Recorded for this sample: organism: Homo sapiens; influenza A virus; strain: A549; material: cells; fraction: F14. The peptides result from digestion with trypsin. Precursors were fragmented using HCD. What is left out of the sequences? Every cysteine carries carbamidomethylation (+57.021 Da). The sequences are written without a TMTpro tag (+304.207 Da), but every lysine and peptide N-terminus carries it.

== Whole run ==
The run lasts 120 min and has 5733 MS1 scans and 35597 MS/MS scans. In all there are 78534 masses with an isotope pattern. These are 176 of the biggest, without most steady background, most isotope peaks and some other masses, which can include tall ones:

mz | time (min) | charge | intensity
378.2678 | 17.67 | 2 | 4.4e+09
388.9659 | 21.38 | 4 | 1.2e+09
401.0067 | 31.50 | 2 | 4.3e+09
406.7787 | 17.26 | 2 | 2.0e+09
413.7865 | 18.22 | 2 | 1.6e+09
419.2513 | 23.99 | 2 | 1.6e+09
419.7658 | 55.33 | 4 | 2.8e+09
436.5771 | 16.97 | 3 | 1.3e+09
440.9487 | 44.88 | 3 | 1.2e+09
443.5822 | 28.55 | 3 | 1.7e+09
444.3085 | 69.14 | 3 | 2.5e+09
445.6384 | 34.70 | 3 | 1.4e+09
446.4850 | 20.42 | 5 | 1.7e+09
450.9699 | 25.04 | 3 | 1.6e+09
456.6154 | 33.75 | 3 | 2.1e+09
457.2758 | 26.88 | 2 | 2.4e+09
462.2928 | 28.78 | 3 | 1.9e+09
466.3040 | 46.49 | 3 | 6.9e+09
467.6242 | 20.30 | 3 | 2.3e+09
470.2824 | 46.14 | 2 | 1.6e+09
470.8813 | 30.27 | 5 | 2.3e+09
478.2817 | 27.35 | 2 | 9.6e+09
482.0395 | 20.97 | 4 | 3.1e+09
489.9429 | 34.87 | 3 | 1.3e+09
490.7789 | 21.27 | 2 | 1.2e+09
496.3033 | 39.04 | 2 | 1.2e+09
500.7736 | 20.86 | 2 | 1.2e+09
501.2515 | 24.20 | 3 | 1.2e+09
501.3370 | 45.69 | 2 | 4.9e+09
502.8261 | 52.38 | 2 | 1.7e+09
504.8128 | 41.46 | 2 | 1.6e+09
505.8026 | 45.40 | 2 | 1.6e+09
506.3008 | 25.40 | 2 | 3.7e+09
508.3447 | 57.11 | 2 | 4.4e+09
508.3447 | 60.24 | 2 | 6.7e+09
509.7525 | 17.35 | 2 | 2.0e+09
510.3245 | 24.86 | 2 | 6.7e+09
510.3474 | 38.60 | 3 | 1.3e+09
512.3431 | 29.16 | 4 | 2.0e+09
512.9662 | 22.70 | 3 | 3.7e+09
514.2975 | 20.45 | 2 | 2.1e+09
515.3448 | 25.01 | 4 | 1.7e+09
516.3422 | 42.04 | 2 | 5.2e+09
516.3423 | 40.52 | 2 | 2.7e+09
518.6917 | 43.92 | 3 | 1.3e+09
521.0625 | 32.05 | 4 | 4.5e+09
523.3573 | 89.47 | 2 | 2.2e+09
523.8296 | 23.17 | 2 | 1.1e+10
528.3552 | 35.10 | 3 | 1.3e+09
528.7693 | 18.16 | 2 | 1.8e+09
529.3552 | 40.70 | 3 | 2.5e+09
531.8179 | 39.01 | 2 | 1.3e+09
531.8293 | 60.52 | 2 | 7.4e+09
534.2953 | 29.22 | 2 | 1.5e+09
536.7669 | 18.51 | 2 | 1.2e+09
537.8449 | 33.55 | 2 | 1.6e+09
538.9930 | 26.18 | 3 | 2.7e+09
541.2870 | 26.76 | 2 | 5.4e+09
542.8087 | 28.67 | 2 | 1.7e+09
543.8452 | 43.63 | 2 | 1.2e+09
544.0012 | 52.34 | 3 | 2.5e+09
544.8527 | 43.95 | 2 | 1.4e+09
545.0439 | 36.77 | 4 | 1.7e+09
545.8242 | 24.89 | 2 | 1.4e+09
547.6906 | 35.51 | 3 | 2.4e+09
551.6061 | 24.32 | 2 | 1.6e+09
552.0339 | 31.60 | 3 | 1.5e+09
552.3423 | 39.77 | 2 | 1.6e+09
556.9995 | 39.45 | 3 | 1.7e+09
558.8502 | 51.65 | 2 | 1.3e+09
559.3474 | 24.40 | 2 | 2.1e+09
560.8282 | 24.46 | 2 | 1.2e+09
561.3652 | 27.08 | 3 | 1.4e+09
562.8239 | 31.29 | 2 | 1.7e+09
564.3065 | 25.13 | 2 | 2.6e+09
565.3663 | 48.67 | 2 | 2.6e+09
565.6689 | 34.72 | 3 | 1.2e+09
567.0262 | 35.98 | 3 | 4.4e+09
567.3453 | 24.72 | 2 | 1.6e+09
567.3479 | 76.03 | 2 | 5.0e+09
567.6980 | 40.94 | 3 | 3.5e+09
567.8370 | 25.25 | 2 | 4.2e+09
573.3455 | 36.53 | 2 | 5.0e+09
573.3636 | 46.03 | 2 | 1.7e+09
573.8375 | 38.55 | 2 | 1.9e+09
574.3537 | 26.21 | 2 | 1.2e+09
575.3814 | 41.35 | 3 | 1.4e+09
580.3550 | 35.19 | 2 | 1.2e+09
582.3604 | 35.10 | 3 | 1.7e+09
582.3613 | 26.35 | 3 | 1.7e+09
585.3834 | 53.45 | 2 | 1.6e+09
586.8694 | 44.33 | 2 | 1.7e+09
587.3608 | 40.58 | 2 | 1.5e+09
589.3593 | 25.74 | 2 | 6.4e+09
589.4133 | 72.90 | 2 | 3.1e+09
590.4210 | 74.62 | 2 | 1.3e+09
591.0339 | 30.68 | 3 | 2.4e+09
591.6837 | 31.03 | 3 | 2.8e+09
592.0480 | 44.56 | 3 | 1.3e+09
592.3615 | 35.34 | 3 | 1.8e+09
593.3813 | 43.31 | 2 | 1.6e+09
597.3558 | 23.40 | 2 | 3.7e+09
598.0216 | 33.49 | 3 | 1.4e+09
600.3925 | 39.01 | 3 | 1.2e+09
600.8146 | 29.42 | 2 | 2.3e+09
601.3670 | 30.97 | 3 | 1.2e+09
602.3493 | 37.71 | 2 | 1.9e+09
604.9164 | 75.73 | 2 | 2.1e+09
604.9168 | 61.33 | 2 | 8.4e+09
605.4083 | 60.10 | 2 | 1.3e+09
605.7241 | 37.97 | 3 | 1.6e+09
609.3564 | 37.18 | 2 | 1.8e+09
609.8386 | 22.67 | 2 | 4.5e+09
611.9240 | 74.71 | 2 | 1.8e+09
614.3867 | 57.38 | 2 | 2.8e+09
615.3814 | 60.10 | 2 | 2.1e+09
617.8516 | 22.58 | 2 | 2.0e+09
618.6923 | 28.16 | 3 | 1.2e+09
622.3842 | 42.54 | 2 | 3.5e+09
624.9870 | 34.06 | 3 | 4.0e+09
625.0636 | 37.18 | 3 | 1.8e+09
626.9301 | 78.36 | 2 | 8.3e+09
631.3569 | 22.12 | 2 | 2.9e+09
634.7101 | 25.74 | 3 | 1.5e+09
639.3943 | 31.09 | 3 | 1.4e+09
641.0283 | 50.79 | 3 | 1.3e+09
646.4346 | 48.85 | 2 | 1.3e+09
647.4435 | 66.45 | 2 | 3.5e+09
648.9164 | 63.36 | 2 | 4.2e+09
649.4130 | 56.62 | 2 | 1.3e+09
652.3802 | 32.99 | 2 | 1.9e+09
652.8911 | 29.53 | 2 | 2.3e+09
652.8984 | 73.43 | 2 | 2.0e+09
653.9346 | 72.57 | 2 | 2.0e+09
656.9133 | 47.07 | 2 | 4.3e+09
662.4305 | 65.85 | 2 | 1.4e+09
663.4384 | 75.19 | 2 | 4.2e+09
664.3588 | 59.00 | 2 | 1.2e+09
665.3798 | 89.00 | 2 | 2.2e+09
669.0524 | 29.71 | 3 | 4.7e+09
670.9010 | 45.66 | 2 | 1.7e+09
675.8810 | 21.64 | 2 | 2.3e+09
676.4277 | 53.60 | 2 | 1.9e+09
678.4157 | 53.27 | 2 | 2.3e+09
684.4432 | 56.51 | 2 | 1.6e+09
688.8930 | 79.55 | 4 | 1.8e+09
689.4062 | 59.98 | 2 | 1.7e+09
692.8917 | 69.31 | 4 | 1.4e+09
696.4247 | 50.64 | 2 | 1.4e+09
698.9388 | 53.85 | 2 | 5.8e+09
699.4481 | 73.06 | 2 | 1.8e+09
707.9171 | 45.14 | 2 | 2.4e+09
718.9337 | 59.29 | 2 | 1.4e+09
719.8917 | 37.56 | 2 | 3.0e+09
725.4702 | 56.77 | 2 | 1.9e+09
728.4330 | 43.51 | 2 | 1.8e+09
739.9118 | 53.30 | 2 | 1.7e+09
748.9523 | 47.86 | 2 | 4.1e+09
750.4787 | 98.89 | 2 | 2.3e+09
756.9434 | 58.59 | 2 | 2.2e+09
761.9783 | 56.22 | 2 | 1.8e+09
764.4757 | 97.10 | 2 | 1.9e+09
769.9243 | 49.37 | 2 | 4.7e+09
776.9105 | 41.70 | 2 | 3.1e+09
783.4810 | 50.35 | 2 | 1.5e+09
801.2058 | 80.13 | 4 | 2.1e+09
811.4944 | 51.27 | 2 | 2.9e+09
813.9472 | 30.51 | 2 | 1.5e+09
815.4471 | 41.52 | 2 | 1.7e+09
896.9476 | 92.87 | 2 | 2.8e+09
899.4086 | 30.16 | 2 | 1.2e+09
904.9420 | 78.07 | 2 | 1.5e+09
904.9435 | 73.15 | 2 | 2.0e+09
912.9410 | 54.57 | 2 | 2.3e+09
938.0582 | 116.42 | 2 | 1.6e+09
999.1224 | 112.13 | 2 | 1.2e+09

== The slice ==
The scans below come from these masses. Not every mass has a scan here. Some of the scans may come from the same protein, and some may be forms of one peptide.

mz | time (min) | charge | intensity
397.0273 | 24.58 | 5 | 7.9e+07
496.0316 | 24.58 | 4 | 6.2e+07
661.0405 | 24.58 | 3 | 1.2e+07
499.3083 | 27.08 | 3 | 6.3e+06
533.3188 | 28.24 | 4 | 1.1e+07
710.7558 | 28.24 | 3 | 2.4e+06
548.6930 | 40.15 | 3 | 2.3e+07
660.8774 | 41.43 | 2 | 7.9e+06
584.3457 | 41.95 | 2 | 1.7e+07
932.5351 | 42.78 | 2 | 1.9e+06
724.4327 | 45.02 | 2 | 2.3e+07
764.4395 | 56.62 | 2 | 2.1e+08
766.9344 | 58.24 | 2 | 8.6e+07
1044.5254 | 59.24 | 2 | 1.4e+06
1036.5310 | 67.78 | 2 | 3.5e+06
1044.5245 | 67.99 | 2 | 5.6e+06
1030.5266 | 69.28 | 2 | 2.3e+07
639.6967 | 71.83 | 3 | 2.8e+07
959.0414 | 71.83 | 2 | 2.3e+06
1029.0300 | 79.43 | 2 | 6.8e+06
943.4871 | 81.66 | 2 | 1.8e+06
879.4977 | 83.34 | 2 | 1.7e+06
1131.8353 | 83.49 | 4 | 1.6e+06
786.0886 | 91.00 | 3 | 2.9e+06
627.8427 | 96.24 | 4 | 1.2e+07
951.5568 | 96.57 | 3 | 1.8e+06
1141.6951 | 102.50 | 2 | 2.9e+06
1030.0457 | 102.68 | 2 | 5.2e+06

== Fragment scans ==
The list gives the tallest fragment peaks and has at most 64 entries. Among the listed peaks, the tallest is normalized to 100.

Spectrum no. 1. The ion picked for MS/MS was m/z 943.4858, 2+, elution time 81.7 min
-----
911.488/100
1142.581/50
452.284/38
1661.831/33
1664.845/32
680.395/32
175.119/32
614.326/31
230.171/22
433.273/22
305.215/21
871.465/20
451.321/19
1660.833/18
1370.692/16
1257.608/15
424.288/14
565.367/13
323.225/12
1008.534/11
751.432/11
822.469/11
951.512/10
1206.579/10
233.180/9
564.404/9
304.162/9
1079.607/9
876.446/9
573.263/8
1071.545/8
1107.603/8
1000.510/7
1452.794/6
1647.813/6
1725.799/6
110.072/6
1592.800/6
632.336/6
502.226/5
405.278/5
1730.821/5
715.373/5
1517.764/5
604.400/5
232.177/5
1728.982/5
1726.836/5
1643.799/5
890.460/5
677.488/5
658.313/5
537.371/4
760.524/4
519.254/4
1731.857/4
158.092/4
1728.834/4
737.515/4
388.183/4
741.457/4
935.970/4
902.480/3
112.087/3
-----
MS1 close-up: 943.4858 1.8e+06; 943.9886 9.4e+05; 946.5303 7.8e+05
Peak assignments:
ion	m/z
y1	175.119
y2	304.162
y4	519.254
y5	632.336
y11	1206.579
b1	452.284
b2	565.367
b3	680.395
b4	751.432
b5	822.469
b6	951.512
b7	1008.534
b8	1107.603
y1-NH3	158.092
y3-NH3	388.183
y4-NH3	502.226
y5-H2O	614.326
y6-CH4SO	715.373
y8-CH4SO	871.465
y9-CH4SO	1000.510
y10-CH4SO	1071.545
y11-CH4SO	1142.581
y12-CH4SO	1257.608
y13-CH4SO	1370.692
a1	424.288
a2	537.371
a8	1079.607
precursor-CH4SO²⁺	911.488
Imm-R-NH3	112.087
tag ion	305.215
Suggested sequence: FIDAAEGVM[Oxidation]LNTER
How sure: near certain
Lower-ranked matches: none in contention
Source protein: 116 kDa U5 small nuclear ribonucleoprotein component (EFTUD2, Q15029)

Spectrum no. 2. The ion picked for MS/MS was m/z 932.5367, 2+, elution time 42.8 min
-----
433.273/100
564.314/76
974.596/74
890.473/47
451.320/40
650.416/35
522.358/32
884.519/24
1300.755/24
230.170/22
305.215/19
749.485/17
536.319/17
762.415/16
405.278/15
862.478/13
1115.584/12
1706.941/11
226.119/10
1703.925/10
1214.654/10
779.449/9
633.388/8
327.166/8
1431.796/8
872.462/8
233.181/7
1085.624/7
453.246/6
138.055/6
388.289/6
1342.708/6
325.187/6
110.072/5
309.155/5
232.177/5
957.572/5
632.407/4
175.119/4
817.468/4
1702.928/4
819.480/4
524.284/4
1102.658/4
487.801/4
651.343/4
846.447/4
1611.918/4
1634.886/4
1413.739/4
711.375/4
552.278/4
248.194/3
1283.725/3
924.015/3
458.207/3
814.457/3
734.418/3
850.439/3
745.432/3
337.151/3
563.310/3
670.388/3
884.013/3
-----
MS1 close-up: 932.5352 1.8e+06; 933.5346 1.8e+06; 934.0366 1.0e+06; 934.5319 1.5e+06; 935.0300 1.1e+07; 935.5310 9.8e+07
Peak assignments:
ion	m/z
y1	451.320
y2	522.358
y3	650.416
y4	749.485
y6	974.596
y6²⁺	487.801
y7	1102.658
y9	1300.755
y10	1431.796
b1	433.273
b2	564.314
b4	762.415
b5	890.473
b7	1115.584
b8	1214.654
b9	1342.708
b10	1413.739
y3-H2O	632.407
y3-NH3	633.388
y6-NH3	957.572
y7-NH3	1085.624
y9-NH3	1283.725
b5-H2O	872.462
a1	405.278
a2	536.319
a4	734.418
a5	862.478
precursor-NH3²⁺	924.015
int. QP	226.119
int. PTQ-H2O	309.155
int. PQV	325.187
int. PTQ	327.166
int. QPQV	453.246
int. MPTQ	458.207
int. PQVQA	524.284
int. PTQPQ	552.278
int. PTQPQV	651.343
tag ion	305.215
Suggested sequence: QMPTQPQVQAK
How sure: near certain
Lower-ranked matches: none in contention
Source protein: Histone acetyltransferase p300 (EP300, Q09472)

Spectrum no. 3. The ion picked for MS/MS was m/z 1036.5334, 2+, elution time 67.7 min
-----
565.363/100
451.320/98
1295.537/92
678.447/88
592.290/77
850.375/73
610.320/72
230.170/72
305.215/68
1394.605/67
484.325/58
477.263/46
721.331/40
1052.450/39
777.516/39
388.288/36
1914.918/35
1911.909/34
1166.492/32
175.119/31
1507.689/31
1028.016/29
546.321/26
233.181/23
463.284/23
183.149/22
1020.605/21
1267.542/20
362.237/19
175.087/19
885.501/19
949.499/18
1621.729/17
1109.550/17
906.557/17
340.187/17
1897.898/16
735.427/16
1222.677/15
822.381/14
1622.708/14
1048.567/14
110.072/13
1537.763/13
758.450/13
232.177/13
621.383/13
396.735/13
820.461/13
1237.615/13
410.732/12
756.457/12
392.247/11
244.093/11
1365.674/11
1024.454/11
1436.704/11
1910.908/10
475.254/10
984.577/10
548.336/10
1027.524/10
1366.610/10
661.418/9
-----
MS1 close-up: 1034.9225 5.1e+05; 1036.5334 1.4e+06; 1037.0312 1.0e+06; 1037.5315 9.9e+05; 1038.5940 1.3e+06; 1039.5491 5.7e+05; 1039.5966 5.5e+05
Peak assignments:
ion	m/z
y1	451.320
y2	565.363
y3	678.447
y4	777.516
y5	906.557
y6	1020.605
y7	1222.677
b1	362.237
b2	477.263
b3	592.290
b4	721.331
b5	850.375
b6	1052.450
b7	1166.492
b8	1295.537
b9	1394.605
b10	1507.689
b11	1621.729
y2-NH3	548.336
y3-NH3	661.418
a5	822.381
a6	1024.454
a8	1267.542
a9	1366.610
precursor-H2O²⁺	1027.524
precursor-NH3²⁺	1028.016
int. NE	244.093
tag ion	305.215
Suggested sequence: GDDEEW[Oxidation]NEVLNK
How sure: very likely
Lower-ranked matches: none in contention
Source protein: RNA cytidine acetyltransferase (NAT10, Q9H0A0)

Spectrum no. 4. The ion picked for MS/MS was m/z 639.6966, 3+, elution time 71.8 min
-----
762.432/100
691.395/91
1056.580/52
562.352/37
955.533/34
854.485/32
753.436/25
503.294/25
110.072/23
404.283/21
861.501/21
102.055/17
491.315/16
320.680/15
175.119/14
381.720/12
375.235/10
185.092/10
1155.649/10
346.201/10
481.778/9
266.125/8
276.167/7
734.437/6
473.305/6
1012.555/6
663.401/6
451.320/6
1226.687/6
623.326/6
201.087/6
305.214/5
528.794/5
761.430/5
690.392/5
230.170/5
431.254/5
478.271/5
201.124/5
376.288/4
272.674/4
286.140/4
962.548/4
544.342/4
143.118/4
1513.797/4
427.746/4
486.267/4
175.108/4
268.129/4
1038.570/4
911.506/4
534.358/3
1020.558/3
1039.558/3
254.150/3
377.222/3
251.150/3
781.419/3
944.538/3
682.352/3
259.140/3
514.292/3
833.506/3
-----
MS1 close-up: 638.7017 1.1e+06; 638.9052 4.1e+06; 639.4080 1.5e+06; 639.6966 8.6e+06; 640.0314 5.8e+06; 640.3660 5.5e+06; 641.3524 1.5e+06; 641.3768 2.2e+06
Peak assignments:
ion	m/z
y1	175.119
y2	276.167
y3	375.235
y4	503.294
y5²⁺	320.680
y6	753.436
y6²⁺	377.222
y7	854.485
y7²⁺	427.746
y8	955.533
y8²⁺	478.271
y9	1056.580
y9²⁺	528.794
y10	1155.649
y11	1226.687
y14	1513.797
b1	404.283
b2	491.315
b3	562.352
b4	691.395
b5	762.432
b6	861.501
b7	962.548
y2-NH3	259.140
y4-NH3	486.267
y5-NH3	623.326
y9-H2O	1038.570
y9-NH3	1039.558
b2-H2O	473.305
b3-H2O	544.342
b7-H2O	944.538
a1	376.288
a3	534.358
a4	663.401
a5	734.437
a6	833.506
int. AE	201.087
int. VT	201.124
int. LH	251.150
int. HQ	266.125
Imm-E	102.055
Imm-H	110.072
tag ion	305.214
Suggested sequence: VSAEAVTTTLHQVTR
How sure: near certain
Lower-ranked matches: none in contention
Source protein: Anaphase-promoting complex subunit 2 (ANAPC2, Q9UJX6)

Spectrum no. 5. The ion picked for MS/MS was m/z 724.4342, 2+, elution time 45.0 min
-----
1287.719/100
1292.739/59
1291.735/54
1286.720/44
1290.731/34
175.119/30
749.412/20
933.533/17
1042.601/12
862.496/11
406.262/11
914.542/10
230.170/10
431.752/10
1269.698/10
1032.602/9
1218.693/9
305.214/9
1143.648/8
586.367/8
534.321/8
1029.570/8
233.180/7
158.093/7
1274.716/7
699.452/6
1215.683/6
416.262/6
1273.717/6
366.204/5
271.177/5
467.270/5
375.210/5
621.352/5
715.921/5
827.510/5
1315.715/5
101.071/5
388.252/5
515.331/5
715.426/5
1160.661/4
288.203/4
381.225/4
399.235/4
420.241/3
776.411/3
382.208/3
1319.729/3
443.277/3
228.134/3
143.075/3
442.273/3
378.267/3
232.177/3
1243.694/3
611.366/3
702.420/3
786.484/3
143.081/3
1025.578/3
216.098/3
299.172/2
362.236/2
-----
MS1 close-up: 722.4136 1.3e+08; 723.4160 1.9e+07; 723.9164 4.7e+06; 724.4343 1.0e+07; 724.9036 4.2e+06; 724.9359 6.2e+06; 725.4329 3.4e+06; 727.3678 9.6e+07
Peak assignments:
ion	m/z
y1	175.119
y2	288.203
y3	416.262
y4	515.331
y5	586.367
y6	699.452
y7	827.510
y8	914.542
y9	1042.601
b1	406.262
b2	534.321
b3	621.352
b4	749.412
b5	862.496
b6	933.533
b7	1032.602
b8	1160.661
y1-NH3	158.093
y2-NH3	271.177
y3-NH3	399.235
y9-NH3	1025.578
a1	378.267
precursor-H2O²⁺	715.426
precursor-NH3²⁺	715.921
int. AVQ	299.172
Imm-Q	101.071
tag ion	305.214
Suggested sequence: TQSQLAVQIR
How sure: near certain
Lower-ranked matches: none in contention
Source protein: Serine protease HTRA2, mitochondrial (HTRA2, O43464)

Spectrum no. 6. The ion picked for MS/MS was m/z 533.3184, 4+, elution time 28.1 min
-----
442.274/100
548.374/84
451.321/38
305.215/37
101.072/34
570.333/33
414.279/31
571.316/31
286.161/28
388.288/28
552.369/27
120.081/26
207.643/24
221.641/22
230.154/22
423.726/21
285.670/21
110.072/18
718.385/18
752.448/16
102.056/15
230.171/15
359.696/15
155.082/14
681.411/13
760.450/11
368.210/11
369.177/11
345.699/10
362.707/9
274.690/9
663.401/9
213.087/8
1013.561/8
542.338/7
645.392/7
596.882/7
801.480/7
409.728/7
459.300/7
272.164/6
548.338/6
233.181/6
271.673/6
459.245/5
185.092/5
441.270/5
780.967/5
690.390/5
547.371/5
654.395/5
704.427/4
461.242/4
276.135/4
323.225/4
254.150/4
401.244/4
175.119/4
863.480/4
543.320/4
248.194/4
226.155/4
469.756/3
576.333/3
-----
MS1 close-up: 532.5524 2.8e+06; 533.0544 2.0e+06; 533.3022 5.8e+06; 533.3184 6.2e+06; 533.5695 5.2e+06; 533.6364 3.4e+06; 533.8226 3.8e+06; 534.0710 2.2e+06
Peak assignments:
ion	m/z
y1	451.321
y2	548.374
y2²⁺	274.690
y3	663.401
y4	760.450
y5²⁺	596.882
y6²⁺	654.395
y9²⁺	780.967
b1	442.274
b1²⁺	221.641
b2	570.333
b2²⁺	285.670
b4²⁺	362.707
b6²⁺	469.756
y3-H2O	645.392
b6-NH3²⁺	461.242
a1	414.279
a2	542.338
int. PG	155.082
int. PD-CO	185.092
int. PD	213.087
int. PGV	254.150
int. PGVD	369.177
int. DK	548.338
int. GVDK	704.427
int. PGVDK	801.480
Imm-Q	101.072
Imm-H	110.072
tag ion	305.215
Suggested sequence: HQPGVDKPDPK
How sure: near certain
Lower-ranked matches: none in contention
Source protein: Interferon regulatory factor 2 (IRF2, P14316)

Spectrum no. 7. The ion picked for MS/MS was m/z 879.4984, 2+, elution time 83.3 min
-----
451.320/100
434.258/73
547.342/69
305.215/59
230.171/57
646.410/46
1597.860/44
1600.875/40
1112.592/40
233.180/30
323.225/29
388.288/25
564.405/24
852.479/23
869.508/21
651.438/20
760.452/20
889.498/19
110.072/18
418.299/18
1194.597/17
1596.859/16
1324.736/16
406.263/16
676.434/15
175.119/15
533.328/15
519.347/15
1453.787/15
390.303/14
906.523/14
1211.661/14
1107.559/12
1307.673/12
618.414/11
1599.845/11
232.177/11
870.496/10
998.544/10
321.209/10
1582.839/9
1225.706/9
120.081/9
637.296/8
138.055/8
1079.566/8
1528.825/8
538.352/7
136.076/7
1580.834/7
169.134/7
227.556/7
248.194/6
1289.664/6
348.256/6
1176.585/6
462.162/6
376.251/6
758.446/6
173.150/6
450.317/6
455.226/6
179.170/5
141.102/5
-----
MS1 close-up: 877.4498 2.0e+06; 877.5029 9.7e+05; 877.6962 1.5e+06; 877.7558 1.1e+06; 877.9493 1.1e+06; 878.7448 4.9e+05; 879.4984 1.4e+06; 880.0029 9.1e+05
Peak assignments:
ion	m/z
y1	451.320
y2	564.405
y3	651.438
y4	869.508
y5	998.544
y6	1112.592
y7	1211.661
y8	1324.736
b1	434.258
b2	547.342
b3	646.410
b4	760.452
b5	889.498
b6	1107.559
b7	1194.597
b8	1307.673
y4-NH3	852.479
b7-H2O	1176.585
b8-H2O	1289.664
a1	406.263
a2	519.347
a3	618.414
a6	1079.566
precursor-H2O²⁺	870.496
int. NEW[Dioxidation]	462.162
tag ion	305.215
Suggested sequence: ELVNEW[Dioxidation]SLK
How sure: very likely
Lower-ranked matches: none in contention
Source protein: Charged multivesicular body protein 3 (CHMP3, Q9Y3E7)

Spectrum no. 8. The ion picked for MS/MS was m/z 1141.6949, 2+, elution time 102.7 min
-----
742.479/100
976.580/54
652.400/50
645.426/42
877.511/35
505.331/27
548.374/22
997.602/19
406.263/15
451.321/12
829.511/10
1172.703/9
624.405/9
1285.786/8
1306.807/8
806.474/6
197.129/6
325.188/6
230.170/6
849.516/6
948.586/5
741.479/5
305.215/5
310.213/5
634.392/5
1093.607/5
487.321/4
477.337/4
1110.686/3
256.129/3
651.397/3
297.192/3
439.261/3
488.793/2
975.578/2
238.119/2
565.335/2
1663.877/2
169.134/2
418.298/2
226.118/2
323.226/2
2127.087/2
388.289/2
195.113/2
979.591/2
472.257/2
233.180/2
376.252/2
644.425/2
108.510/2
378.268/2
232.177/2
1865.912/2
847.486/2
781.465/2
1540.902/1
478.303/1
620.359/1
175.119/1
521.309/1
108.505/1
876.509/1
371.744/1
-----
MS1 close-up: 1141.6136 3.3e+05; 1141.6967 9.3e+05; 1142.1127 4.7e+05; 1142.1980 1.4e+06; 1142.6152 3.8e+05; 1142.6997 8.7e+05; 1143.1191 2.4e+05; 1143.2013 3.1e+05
Peak assignments:
ion	m/z
y1	451.321
y2	548.374
y3	645.426
y4	742.479
y5	829.511
y7	997.602
y8	1110.686
y10	1306.807
b1	406.263
b2	505.331
b3	652.400
b5	806.474
b6	877.511
b7	976.580
b9	1172.703
b10	1285.786
b13	1540.902
y7-H2O	979.591
b2-H2O	487.321
b3-H2O	634.392
a1	378.268
a2	477.337
a3	624.405
a6	849.516
a7	948.586
int. VP-CO	169.134
int. PP	195.113
int. VP	197.129
int. PGA	226.118
int. PAS-H2O	238.119
int. PAS	256.129
int. PVL	310.213
int. PGAV	325.188
int. PVLPA	478.303
int. PGAVPV	521.309
int. PVLPAS	565.335
tag ion	305.215
Suggested sequence: TVFPGAVPVLPASPPPK
How sure: near certain
Lower-ranked matches: none in contention
Source protein: Epidermal growth factor receptor substrate 15-like 1 (EPS15L1, Q9UBC2)

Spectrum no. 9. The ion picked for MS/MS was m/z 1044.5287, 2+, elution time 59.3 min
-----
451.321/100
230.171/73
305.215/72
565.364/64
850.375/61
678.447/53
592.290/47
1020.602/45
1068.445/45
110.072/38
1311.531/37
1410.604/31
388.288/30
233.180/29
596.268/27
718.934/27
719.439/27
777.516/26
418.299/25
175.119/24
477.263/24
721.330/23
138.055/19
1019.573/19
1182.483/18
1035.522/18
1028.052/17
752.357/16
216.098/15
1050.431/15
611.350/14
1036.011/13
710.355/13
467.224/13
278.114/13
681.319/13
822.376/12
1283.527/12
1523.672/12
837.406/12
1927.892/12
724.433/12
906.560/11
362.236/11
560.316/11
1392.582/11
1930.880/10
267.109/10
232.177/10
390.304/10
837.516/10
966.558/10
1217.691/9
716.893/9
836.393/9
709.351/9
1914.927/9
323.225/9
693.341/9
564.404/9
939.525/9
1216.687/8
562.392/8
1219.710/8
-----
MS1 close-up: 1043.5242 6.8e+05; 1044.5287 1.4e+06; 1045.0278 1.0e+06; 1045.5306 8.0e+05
Against scan 3, the neutral mass is about 15.99 Da heavier. Shared peaks include that scan's b4, b5, y1, y2, y3, y4, y5 and y6. Shifted by that mass: that scan's b6 to 1068.445, b7 to 1182.483, b8 to 1311.531, b9 to 1410.604, b10 to 1523.672.
Peak assignments:
ion	m/z
y1	451.321
y2	565.364
y3	678.447
y4	777.516
y5	906.560
y6	1020.602
b1	362.236
b2	477.263
b3	592.290
b4	721.330
b5	850.375
b6	1068.445
b7	1182.483
b8	1311.531
b9	1410.604
b10	1523.672
b6-H2O	1050.431
b9-H2O	1392.582
a4	693.341
a5	822.376
precursor-H2O²⁺	1035.522
precursor-NH3²⁺	1036.011
tag ion	305.215
Suggested sequence: GDDEEW[Dioxidation]NEVLNK
How sure: very likely
Lower-ranked matches: none in contention
Source protein: RNA cytidine acetyltransferase (NAT10, Q9H0A0)

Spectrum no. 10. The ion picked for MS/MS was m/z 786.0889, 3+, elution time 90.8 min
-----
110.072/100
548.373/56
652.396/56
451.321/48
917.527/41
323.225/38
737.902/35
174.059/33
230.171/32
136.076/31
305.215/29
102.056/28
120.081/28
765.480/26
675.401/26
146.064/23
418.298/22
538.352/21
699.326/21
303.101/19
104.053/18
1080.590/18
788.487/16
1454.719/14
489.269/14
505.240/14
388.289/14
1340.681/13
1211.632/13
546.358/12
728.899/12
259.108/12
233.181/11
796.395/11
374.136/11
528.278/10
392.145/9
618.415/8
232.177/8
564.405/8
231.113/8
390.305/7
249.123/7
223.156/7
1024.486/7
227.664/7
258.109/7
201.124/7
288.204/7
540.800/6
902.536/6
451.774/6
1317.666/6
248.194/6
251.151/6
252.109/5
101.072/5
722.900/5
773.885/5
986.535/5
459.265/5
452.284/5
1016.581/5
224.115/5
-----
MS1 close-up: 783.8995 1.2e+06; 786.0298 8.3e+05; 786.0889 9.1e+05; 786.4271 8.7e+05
Peak assignments:
ion	m/z
y1	451.321
y2	538.352
y3	652.396
y4	765.480
y5	902.536
y5²⁺	451.774
y6	1016.581
b1	418.298
b2	546.358
b3	675.401
b4	788.487
b5	917.527
b6	1080.590
b7	1211.632
b8	1340.681
b9	1454.719
b10²⁺	796.395
a1	390.305
int. HI-CO	223.156
int. NH-CO	224.115
int. HI	251.151
int. NH	252.109
int. QE	258.109
Imm-Q	101.072
Imm-E	102.056
Imm-M	104.053
Imm-H	110.072
Imm-Y	136.076
tag ion	305.215
Suggested sequence: IQEIEYMENHINSK
How sure: near certain
Lower-ranked matches: none in contention
Source protein: Macoilin (MACO1, Q8N5G2)

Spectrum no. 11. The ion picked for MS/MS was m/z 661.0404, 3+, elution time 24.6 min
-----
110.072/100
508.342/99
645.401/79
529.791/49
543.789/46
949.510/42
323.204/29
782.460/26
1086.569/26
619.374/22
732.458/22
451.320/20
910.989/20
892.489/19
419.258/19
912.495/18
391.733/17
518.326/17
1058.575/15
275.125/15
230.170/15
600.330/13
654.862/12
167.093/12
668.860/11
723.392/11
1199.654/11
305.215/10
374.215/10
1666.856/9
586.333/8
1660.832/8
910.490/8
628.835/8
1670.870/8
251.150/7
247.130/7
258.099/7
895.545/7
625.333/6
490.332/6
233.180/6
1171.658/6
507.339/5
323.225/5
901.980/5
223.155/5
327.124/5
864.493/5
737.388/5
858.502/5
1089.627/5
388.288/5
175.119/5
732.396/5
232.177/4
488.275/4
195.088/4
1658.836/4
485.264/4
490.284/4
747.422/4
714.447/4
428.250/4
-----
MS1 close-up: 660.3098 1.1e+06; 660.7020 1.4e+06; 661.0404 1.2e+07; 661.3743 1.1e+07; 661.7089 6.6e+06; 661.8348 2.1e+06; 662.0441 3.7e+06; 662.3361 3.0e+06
Peak assignments:
ion	m/z
y1	451.320
y2	508.342
y3	645.401
y3²⁺	323.204
y4	782.460
y4²⁺	391.733
y5	895.545
y7	1089.627
y8²⁺	625.333
y10²⁺	732.396
b1	419.258
b2	518.326
b3	619.374
b4	732.458
b5	892.489
b6	949.510
b7	1086.569
b7²⁺	543.789
b8	1199.654
b8²⁺	600.330
b9²⁺	668.860
b10²⁺	737.388
y10-H2O²⁺	723.392
b4-H2O	714.447
a2	490.332
a5	864.493
a7	1058.575
a8	1171.658
int. GH-CO	167.093
int. GH	195.088
int. HL-CO	223.155
int. HH-CO	247.130
int. HL	251.150
int. HH	275.125
Imm-H	110.072
tag ion	305.215
Suggested sequence: NVTLCGHLHHGK
How sure: near certain
Lower-ranked matches: none in contention
Source protein: 116 kDa U5 small nuclear ribonucleoprotein component (EFTUD2, Q15029)

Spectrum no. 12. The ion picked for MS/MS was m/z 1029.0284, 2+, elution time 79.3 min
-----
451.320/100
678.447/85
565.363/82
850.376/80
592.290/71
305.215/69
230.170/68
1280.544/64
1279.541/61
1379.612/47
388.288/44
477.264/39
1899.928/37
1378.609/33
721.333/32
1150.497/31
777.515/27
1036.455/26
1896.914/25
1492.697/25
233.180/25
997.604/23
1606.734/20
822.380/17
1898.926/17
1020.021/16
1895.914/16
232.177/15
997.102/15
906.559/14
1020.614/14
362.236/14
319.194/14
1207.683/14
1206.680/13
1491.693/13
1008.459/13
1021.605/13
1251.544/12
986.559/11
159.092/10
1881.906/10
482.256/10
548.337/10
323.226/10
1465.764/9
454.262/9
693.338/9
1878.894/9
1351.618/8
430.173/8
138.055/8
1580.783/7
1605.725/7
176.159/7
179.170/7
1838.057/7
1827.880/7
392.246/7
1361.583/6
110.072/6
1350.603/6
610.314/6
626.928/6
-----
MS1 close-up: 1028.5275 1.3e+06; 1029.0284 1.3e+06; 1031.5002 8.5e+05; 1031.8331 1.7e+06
Peak assignments:
ion	m/z
y1	451.320
y2	565.363
y3	678.447
y4	777.515
y5	906.559
y7	1206.680
b1	362.236
b2	477.264
b3	592.290
b4	721.333
b5	850.376
b6	1036.455
b7	1150.497
b8	1279.541
b9	1378.609
b10	1491.693
b11	1605.725
y2-NH3	548.337
b9-NH3	1361.583
a4	693.338
a5	822.380
a6	1008.459
a8	1251.544
precursor-NH3²⁺	1020.021
int. EWN	430.173
Imm-W	159.092
tag ion	305.215
y7 iso1	1207.683
b8 iso1	1280.544
b9 iso1	1379.612
b10 iso1	1492.697
b11 iso1	1606.734
Suggested sequence: GDDEEWNEVLNK picked at isotope +1
How sure: near certain
Lower-ranked matches: none in contention
Source protein: RNA cytidine acetyltransferase (NAT10, Q9H0A0)

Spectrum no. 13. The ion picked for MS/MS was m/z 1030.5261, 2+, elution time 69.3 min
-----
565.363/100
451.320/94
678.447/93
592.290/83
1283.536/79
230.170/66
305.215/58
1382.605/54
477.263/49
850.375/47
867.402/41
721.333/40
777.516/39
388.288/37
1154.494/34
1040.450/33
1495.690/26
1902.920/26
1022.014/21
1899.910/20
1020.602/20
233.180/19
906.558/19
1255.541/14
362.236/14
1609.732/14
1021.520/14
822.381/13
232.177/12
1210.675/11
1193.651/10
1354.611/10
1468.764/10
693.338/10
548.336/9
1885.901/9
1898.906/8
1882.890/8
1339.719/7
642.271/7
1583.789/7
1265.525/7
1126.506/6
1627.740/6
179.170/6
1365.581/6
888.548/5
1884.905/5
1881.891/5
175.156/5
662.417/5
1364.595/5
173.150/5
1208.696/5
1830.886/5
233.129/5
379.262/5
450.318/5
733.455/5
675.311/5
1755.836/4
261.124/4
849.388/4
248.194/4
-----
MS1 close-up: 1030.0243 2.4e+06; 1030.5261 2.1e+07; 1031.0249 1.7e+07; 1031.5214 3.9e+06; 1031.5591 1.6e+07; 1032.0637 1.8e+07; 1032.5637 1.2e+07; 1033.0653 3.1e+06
Relative to scan 3, the neutral mass is about 12.01 Da lighter. The peaks in common include that scan's b4, b5, y1, y2, y3, y4, y5 and y6. Moved by the same mass: scan 3's b6 to 1040.450, b7 to 1154.494, b8 to 1283.536, b9 to 1382.605, b10 to 1495.690.
Peak assignments:
ion	m/z
y1	451.320
y2	565.363
y3	678.447
y4	777.516
y5	906.558
y6	1020.602
y7	1210.675
y8	1339.719
y9	1468.764
y10	1583.789
b1	362.236
b2	477.263
b3	592.290
b4	721.333
b5	850.375
b6	1040.450
b7	1154.494
b8	1283.536
b9	1382.605
b10	1495.690
b11	1609.732
y2-NH3	548.336
y5-H2O	888.548
y7-NH3	1193.651
b8-H2O	1265.525
b9-H2O	1364.595
b9-NH3	1365.581
a4	693.338
a5	822.381
a8	1255.541
a9	1354.611
precursor-H2O²⁺	1021.520
precursor-NH3²⁺	1022.014
tag ion	305.215
Suggested sequence: GDDEEW[Trp->Kynurenin]NEVLNK
How sure: very likely
Lower-ranked matches: none in contention
Source protein: RNA cytidine acetyltransferase (NAT10, Q9H0A0)

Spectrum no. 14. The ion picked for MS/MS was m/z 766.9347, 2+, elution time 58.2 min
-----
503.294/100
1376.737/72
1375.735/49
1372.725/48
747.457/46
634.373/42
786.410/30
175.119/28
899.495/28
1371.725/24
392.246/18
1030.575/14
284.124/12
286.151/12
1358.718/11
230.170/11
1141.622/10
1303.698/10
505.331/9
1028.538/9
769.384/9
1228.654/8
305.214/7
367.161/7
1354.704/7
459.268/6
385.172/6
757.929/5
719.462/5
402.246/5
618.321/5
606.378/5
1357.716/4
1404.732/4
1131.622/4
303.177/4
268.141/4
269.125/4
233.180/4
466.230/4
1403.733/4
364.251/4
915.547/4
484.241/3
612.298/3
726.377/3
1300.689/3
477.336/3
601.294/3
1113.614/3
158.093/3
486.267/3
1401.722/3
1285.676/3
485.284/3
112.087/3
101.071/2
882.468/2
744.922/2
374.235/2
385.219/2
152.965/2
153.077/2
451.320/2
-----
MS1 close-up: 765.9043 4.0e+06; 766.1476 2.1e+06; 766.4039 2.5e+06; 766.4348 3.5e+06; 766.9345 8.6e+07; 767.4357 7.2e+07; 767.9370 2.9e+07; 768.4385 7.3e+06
Peak assignments:
ion	m/z
y1	175.119
y2	303.177
y3	402.246
y4	503.294
y5	618.321
y7	786.410
y8	899.495
y9	1028.538
y10	1141.622
b1	392.246
b2	505.331
b3	634.373
b4	747.457
b6	915.547
b7	1030.575
b8	1131.622
y1-NH3	158.093
y2-NH3	286.151
y3-NH3	385.219
y4-H2O	485.284
y4-NH3	486.267
y5-NH3	601.294
y7-NH3	769.384
y8-NH3	882.468
b8-H2O	1113.614
a1	364.251
a2	477.336
a3	606.378
a4	719.462
precursor-H2O²⁺	757.929
int. PAD	284.124
int. PADT	385.172
int. PADTV	484.241
int. PADTVQ	612.298
Imm-Q	101.071
Imm-R-NH3	112.087
tag ion	305.214
Suggested sequence: SLELPADTVQR
How sure: near certain
Lower-ranked matches: none in contention
Source protein: Kynureninase (KYNU, Q16719)

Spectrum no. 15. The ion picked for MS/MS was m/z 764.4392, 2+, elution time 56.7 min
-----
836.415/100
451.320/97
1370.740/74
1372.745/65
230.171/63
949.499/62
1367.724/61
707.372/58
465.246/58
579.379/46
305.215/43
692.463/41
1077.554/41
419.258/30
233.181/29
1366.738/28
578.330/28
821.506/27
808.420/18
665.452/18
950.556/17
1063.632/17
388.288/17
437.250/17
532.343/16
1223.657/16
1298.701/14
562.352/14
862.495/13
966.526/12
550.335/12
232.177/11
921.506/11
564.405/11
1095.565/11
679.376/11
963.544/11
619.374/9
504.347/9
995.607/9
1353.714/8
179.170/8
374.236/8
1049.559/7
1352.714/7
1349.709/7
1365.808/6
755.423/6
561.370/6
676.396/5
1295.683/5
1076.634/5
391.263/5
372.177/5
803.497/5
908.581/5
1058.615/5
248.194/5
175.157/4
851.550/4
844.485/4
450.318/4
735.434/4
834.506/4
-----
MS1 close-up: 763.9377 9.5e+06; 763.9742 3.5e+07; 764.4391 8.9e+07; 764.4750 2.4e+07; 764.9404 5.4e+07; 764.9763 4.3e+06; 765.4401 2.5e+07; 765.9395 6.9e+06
Peak assignments:
ion	m/z
y1	451.320
y2	579.379
y3	692.463
y4	821.506
y5	950.556
y6	1063.632
b1	465.246
b2	578.330
b3	707.372
b4	836.415
b5	949.499
b6	1077.554
y2-H2O	561.370
y2-NH3	562.352
y4-H2O	803.497
a1	437.250
a2	550.335
a3	679.376
a4	808.420
a5	921.506
a6	1049.559
int. LEE	372.177
tag ion	305.215
Suggested sequence: CLEELQK
How sure: near certain
Lower-ranked matches: none in contention
Source protein: Proteasome subunit beta type-2 (PSMB2, P49721)

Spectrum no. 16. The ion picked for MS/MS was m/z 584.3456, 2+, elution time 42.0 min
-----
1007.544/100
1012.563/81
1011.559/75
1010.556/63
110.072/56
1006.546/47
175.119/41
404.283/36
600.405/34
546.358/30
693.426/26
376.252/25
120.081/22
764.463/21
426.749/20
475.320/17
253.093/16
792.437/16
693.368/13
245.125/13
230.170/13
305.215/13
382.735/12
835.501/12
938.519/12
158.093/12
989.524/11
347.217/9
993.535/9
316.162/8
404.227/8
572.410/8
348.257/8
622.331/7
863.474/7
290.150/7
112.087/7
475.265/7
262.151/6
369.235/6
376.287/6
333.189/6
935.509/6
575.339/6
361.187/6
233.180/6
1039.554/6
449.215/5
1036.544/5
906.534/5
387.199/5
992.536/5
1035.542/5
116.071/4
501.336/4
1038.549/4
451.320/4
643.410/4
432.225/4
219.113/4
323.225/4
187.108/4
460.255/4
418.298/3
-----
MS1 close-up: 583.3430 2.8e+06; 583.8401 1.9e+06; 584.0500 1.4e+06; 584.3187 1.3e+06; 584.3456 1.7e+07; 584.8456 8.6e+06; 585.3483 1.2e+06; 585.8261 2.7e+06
Peak assignments:
ion	m/z
y1	175.119
y2	262.151
y3	333.189
y4	404.227
y5	475.265
y6	622.331
y7	693.368
y8	792.437
b1	376.252
b2	475.320
b3	546.358
b4	693.426
b5	764.463
b6	835.501
b7	906.534
y1-NH3	158.093
y2-NH3	245.125
y3-NH3	316.162
y4-NH3	387.199
a1	348.257
precursor-H2O²⁺	575.339
int. AFA	290.150
int. AFAA	361.187
Imm-R-NH3	112.087
Imm-F	120.081
tag ion	305.215
Suggested sequence: AVAFAAASR
How sure: near certain
Lower-ranked matches: none in contention
Source protein: Macoilin (MACO1, Q8N5G2)

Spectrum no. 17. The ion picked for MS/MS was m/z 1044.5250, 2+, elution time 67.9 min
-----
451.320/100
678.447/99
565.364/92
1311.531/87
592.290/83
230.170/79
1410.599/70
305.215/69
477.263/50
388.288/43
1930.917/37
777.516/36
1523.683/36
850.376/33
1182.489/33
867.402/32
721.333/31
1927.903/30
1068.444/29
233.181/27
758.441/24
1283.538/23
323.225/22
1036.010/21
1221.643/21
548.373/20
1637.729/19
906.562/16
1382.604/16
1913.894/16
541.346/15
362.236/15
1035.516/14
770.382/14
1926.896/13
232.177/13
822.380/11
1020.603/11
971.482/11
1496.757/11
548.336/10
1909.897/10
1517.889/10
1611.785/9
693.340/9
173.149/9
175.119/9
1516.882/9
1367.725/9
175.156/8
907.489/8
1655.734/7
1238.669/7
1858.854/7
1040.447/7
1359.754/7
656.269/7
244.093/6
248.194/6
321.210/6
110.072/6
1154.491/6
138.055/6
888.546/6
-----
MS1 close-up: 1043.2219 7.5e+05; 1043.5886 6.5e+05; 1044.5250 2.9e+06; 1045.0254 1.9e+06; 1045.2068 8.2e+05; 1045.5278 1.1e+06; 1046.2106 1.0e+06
The same precursor as scan 9, but 9 min later. The peaks in common include scan 9's b9, b10, y1, y2, y3, y4, y5 and y6.
Peak assignments:
ion	m/z
y1	451.320
y2	565.364
y3	678.447
y4	777.516
y5	906.562
y6	1020.603
y7	1238.669
y8	1367.725
y9	1496.757
y10	1611.785
b1	362.236
b2	477.263
b3	592.290
b4	721.333
b5	850.376
b6	1068.444
b7	1182.489
b8	1311.531
b9	1410.599
b10	1523.683
b11	1637.729
y2-NH3	548.336
y5-H2O	888.546
y7-NH3	1221.643
a4	693.340
a5	822.380
a6	1040.447
a7	1154.491
a8	1283.538
a9	1382.604
precursor-H2O²⁺	1035.516
precursor-NH3²⁺	1036.010
int. NE	244.093
tag ion	305.215
Suggested sequence: GDDEEW[Dioxidation]NEVLNK
How sure: very likely
Lower-ranked matches: none in contention
Source protein: RNA cytidine acetyltransferase (NAT10, Q9H0A0)

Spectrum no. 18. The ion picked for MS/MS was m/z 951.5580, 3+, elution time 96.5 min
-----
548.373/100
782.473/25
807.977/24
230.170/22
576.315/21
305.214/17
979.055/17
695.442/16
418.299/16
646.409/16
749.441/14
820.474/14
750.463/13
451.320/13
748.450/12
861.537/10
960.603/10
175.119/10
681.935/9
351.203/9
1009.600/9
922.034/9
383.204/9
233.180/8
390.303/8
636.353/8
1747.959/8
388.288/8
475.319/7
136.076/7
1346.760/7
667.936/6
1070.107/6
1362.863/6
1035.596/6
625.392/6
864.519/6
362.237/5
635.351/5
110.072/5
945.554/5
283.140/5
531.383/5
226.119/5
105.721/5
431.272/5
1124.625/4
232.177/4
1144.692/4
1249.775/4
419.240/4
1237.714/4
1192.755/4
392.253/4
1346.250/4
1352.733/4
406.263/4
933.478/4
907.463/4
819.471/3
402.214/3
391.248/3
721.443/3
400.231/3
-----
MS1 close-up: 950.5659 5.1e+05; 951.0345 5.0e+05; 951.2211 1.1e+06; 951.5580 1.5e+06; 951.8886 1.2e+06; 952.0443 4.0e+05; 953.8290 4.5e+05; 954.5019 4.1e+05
Peak assignments:
ion	m/z
y1	451.320
y2	548.373
y3	695.442
y4	782.473
y6	1009.600
y7	1124.625
y8	1237.714
y9	1352.733
b1	418.299
b2	531.383
b3	646.409
b5	1192.755
b6	1249.775
b6²⁺	625.392
b7	1362.863
b7²⁺	681.935
b8²⁺	750.463
b9²⁺	807.977
b10²⁺	864.519
b11²⁺	922.034
b12²⁺	979.055
b13²⁺	1035.596
b14-H2O²⁺	1070.107
a1	390.303
precursor-NH3³⁺	945.554
Imm-H	110.072
tag ion	305.214
Suggested sequence: IIDKNGIHDLDNISFPK picked at isotope +1
How sure: near certain
Lower-ranked matches: none in contention
Source protein: Proteasome subunit beta type-2 (PSMB2, P49721)

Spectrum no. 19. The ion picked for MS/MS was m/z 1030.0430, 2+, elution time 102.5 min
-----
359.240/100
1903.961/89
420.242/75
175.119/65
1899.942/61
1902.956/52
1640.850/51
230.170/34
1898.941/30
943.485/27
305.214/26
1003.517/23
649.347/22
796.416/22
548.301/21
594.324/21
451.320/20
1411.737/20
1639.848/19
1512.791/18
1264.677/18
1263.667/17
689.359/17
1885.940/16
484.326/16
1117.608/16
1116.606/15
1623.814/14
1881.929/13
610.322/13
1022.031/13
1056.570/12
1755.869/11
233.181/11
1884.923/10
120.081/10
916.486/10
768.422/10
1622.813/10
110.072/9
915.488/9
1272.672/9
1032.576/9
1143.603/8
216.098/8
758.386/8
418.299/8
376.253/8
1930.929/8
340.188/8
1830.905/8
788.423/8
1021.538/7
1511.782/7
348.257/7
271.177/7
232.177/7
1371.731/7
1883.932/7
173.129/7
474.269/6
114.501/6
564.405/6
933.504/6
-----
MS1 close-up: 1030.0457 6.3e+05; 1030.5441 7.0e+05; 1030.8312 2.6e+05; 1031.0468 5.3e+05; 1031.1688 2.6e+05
Peak assignments:
ion	m/z
y1	175.119
y3	359.240
y4	474.269
y6	689.359
y7	788.423
y8	916.486
y9	1003.517
y10	1116.606
y11	1263.667
y13	1511.782
y14	1639.848
b1	420.242
b2	548.301
b3	649.347
b4	796.416
b5	943.485
b6	1056.570
b7	1143.603
y2-NH3	271.177
y14-NH3	1622.813
a4	768.422
a5	915.488
precursor-NH3²⁺	1021.538
int. SQ	216.098
Imm-F	120.081
tag ion	305.214
precursor-NH3²⁺ iso1	1022.031
y10 iso1	1117.608
y11 iso1	1264.677
y14-NH3 iso1	1623.814
Suggested sequence: DQTFFLSQVSQDALR
How sure: near certain
Lower-ranked matches: none in contention
Source protein: Mitochondrial tRNA-specific 2-thiouridylase 1 (TRMU, O75648)

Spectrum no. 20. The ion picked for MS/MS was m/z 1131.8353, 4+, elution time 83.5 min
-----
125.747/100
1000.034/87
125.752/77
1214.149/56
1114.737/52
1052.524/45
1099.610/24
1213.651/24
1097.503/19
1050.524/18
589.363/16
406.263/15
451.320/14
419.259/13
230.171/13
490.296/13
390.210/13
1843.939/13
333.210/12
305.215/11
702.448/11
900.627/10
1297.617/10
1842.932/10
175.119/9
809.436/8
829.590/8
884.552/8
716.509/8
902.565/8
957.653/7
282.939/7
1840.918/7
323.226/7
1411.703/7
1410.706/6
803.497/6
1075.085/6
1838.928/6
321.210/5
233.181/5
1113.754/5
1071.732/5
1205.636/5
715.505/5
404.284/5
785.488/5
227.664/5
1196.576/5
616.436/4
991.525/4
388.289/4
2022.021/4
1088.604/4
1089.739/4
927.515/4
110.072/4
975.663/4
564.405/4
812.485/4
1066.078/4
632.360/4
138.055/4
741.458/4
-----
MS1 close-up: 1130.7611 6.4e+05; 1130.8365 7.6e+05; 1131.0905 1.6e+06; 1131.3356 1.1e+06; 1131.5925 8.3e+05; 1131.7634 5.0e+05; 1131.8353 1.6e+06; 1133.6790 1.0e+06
Peak assignments: none made
Suggested sequence: none found

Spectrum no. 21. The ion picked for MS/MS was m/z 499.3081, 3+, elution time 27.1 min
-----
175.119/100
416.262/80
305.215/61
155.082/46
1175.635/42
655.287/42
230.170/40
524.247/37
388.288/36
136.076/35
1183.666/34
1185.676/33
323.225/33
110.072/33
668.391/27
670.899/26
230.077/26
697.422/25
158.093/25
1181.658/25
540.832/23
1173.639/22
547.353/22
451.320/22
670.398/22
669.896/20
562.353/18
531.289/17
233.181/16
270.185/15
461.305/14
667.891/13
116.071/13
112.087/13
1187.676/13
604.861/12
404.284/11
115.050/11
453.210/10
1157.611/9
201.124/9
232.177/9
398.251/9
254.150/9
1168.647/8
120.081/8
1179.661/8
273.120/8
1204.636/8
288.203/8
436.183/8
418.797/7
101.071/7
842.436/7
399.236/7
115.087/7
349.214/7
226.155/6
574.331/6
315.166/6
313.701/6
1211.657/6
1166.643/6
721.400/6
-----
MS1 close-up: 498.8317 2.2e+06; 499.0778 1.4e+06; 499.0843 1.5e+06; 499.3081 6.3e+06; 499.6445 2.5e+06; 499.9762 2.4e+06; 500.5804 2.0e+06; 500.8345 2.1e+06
Peak assignments:
ion	m/z
y1	175.119
y2	288.203
y3	416.262
y4	531.289
b1	404.284
b2²⁺	418.797
b4²⁺	540.832
b5²⁺	604.861
y1-NH3	158.093
y3-H2O	398.251
y3-NH3	399.236
Imm-Q	101.071
Imm-R-NH3	112.087
tag ion	305.215
Suggested sequence: VKEDQIR
How sure: near certain
Lower-ranked matches: none in contention
Source protein: Macoilin (MACO1, Q8N5G2)

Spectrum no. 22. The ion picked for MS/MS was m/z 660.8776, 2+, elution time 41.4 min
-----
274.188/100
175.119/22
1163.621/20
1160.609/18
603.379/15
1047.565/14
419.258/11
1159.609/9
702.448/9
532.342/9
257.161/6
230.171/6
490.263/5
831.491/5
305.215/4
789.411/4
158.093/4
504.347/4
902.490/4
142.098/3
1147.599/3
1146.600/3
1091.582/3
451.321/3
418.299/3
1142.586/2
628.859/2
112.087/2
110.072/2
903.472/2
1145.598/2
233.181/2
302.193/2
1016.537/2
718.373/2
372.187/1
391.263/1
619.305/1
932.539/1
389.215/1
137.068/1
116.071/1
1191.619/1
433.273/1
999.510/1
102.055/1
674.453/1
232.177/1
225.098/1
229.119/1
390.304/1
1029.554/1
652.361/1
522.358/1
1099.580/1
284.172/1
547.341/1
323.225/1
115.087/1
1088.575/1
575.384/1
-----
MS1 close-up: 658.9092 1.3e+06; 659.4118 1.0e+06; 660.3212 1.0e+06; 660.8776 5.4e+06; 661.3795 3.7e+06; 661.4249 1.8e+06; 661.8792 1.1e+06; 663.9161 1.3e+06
Peak assignments:
ion	m/z
y1	175.119
y2	274.188
y3	389.215
y4	490.263
y5	619.305
y6	718.373
y7	789.411
y8	902.490
b1	419.258
b2	532.342
b3	603.379
b4	702.448
b5	831.491
b6	932.539
b7	1047.565
y1-NH3	158.093
y2-NH3	257.161
y3-NH3	372.187
b7-H2O	1029.554
a1	391.263
a2	504.347
a3	575.384
a4	674.453
precursor-NH3²⁺	652.361
int. VE	229.119
Imm-E	102.055
Imm-R-NH3	112.087
tag ion	305.215
Suggested sequence: NIAVETDVR
How sure: near certain
Lower-ranked matches: none in contention
Source protein: Ashwin (C2orf49, Q9BVC5)

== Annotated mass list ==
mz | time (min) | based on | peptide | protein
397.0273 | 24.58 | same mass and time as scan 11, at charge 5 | NVTLCGHLHHGK | EFTUD2
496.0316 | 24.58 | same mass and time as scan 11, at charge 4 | NVTLCGHLHHGK | EFTUD2
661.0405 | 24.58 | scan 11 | NVTLCGHLHHGK | EFTUD2
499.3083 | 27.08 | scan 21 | VKEDQIR | MACO1
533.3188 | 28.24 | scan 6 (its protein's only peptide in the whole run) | HQPGVDKPDPK | IRF2 (rests on one peptide)
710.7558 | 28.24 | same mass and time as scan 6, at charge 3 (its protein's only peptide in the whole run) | HQPGVDKPDPK | IRF2 (rests on one peptide)
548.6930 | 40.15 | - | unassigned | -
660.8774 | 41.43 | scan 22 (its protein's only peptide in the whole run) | NIAVETDVR | C2orf49 (rests on one peptide)
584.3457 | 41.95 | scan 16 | AVAFAAASR | MACO1
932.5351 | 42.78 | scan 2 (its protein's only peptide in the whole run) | QMPTQPQVQAK | EP300 (rests on one peptide)
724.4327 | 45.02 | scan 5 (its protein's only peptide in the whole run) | TQSQLAVQIR | HTRA2 (rests on one peptide)
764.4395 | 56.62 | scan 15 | CLEELQK | PSMB2
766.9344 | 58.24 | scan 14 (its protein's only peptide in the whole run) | SLELPADTVQR | KYNU (rests on one peptide)
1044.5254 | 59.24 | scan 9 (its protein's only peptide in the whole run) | GDDEEW[Dioxidation]NEVLNK | NAT10 (rests on one peptide)
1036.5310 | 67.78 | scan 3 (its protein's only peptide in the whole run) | GDDEEW[Oxidation]NEVLNK | NAT10 (rests on one peptide)
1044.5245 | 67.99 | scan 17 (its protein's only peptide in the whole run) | GDDEEW[Dioxidation]NEVLNK | NAT10 (rests on one peptide)
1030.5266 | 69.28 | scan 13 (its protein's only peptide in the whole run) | GDDEEW[Trp->Kynurenin]NEVLNK | NAT10 (rests on one peptide)
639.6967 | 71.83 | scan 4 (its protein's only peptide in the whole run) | VSAEAVTTTLHQVTR | ANAPC2 (rests on one peptide)
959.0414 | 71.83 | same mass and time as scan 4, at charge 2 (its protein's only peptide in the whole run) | VSAEAVTTTLHQVTR | ANAPC2 (rests on one peptide)
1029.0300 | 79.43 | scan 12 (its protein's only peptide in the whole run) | GDDEEWNEVLNK picked at isotope +1 | NAT10 (rests on one peptide)
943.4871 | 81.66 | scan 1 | FIDAAEGVM[Oxidation]LNTER | EFTUD2
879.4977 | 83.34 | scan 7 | ELVNEW[Dioxidation]SLK | CHMP3
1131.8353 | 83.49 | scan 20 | unassigned | -
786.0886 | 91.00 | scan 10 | IQEIEYMENHINSK | MACO1
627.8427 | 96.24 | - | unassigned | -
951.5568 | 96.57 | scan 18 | IIDKNGIHDLDNISFPK picked at isotope +1 | PSMB2
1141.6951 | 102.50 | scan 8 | TVFPGAVPVLPASPPPK | EPS15L1
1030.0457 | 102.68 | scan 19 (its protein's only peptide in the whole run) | DQTFFLSQVSQDALR | TRMU (rests on one peptide)

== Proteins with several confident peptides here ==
- Scans 1 and 11: 2 peptides of 116 kDa U5 small nuclear ribonucleoprotein component (EFTUD2, Q15029). These scans cover residues 131-142 and 228-241 of its 972 residues.
- Scans 10, 16 and 21: 3 peptides of Macoilin (MACO1, Q8N5G2). These scans cover residues 283-296, 491-499 and 526-532 of its 664 residues.
- Scans 15 and 18: 2 peptides of Proteasome subunit beta type-2 (PSMB2, P49721). These scans cover residues 163-169 and 182-198 of its 201 residues.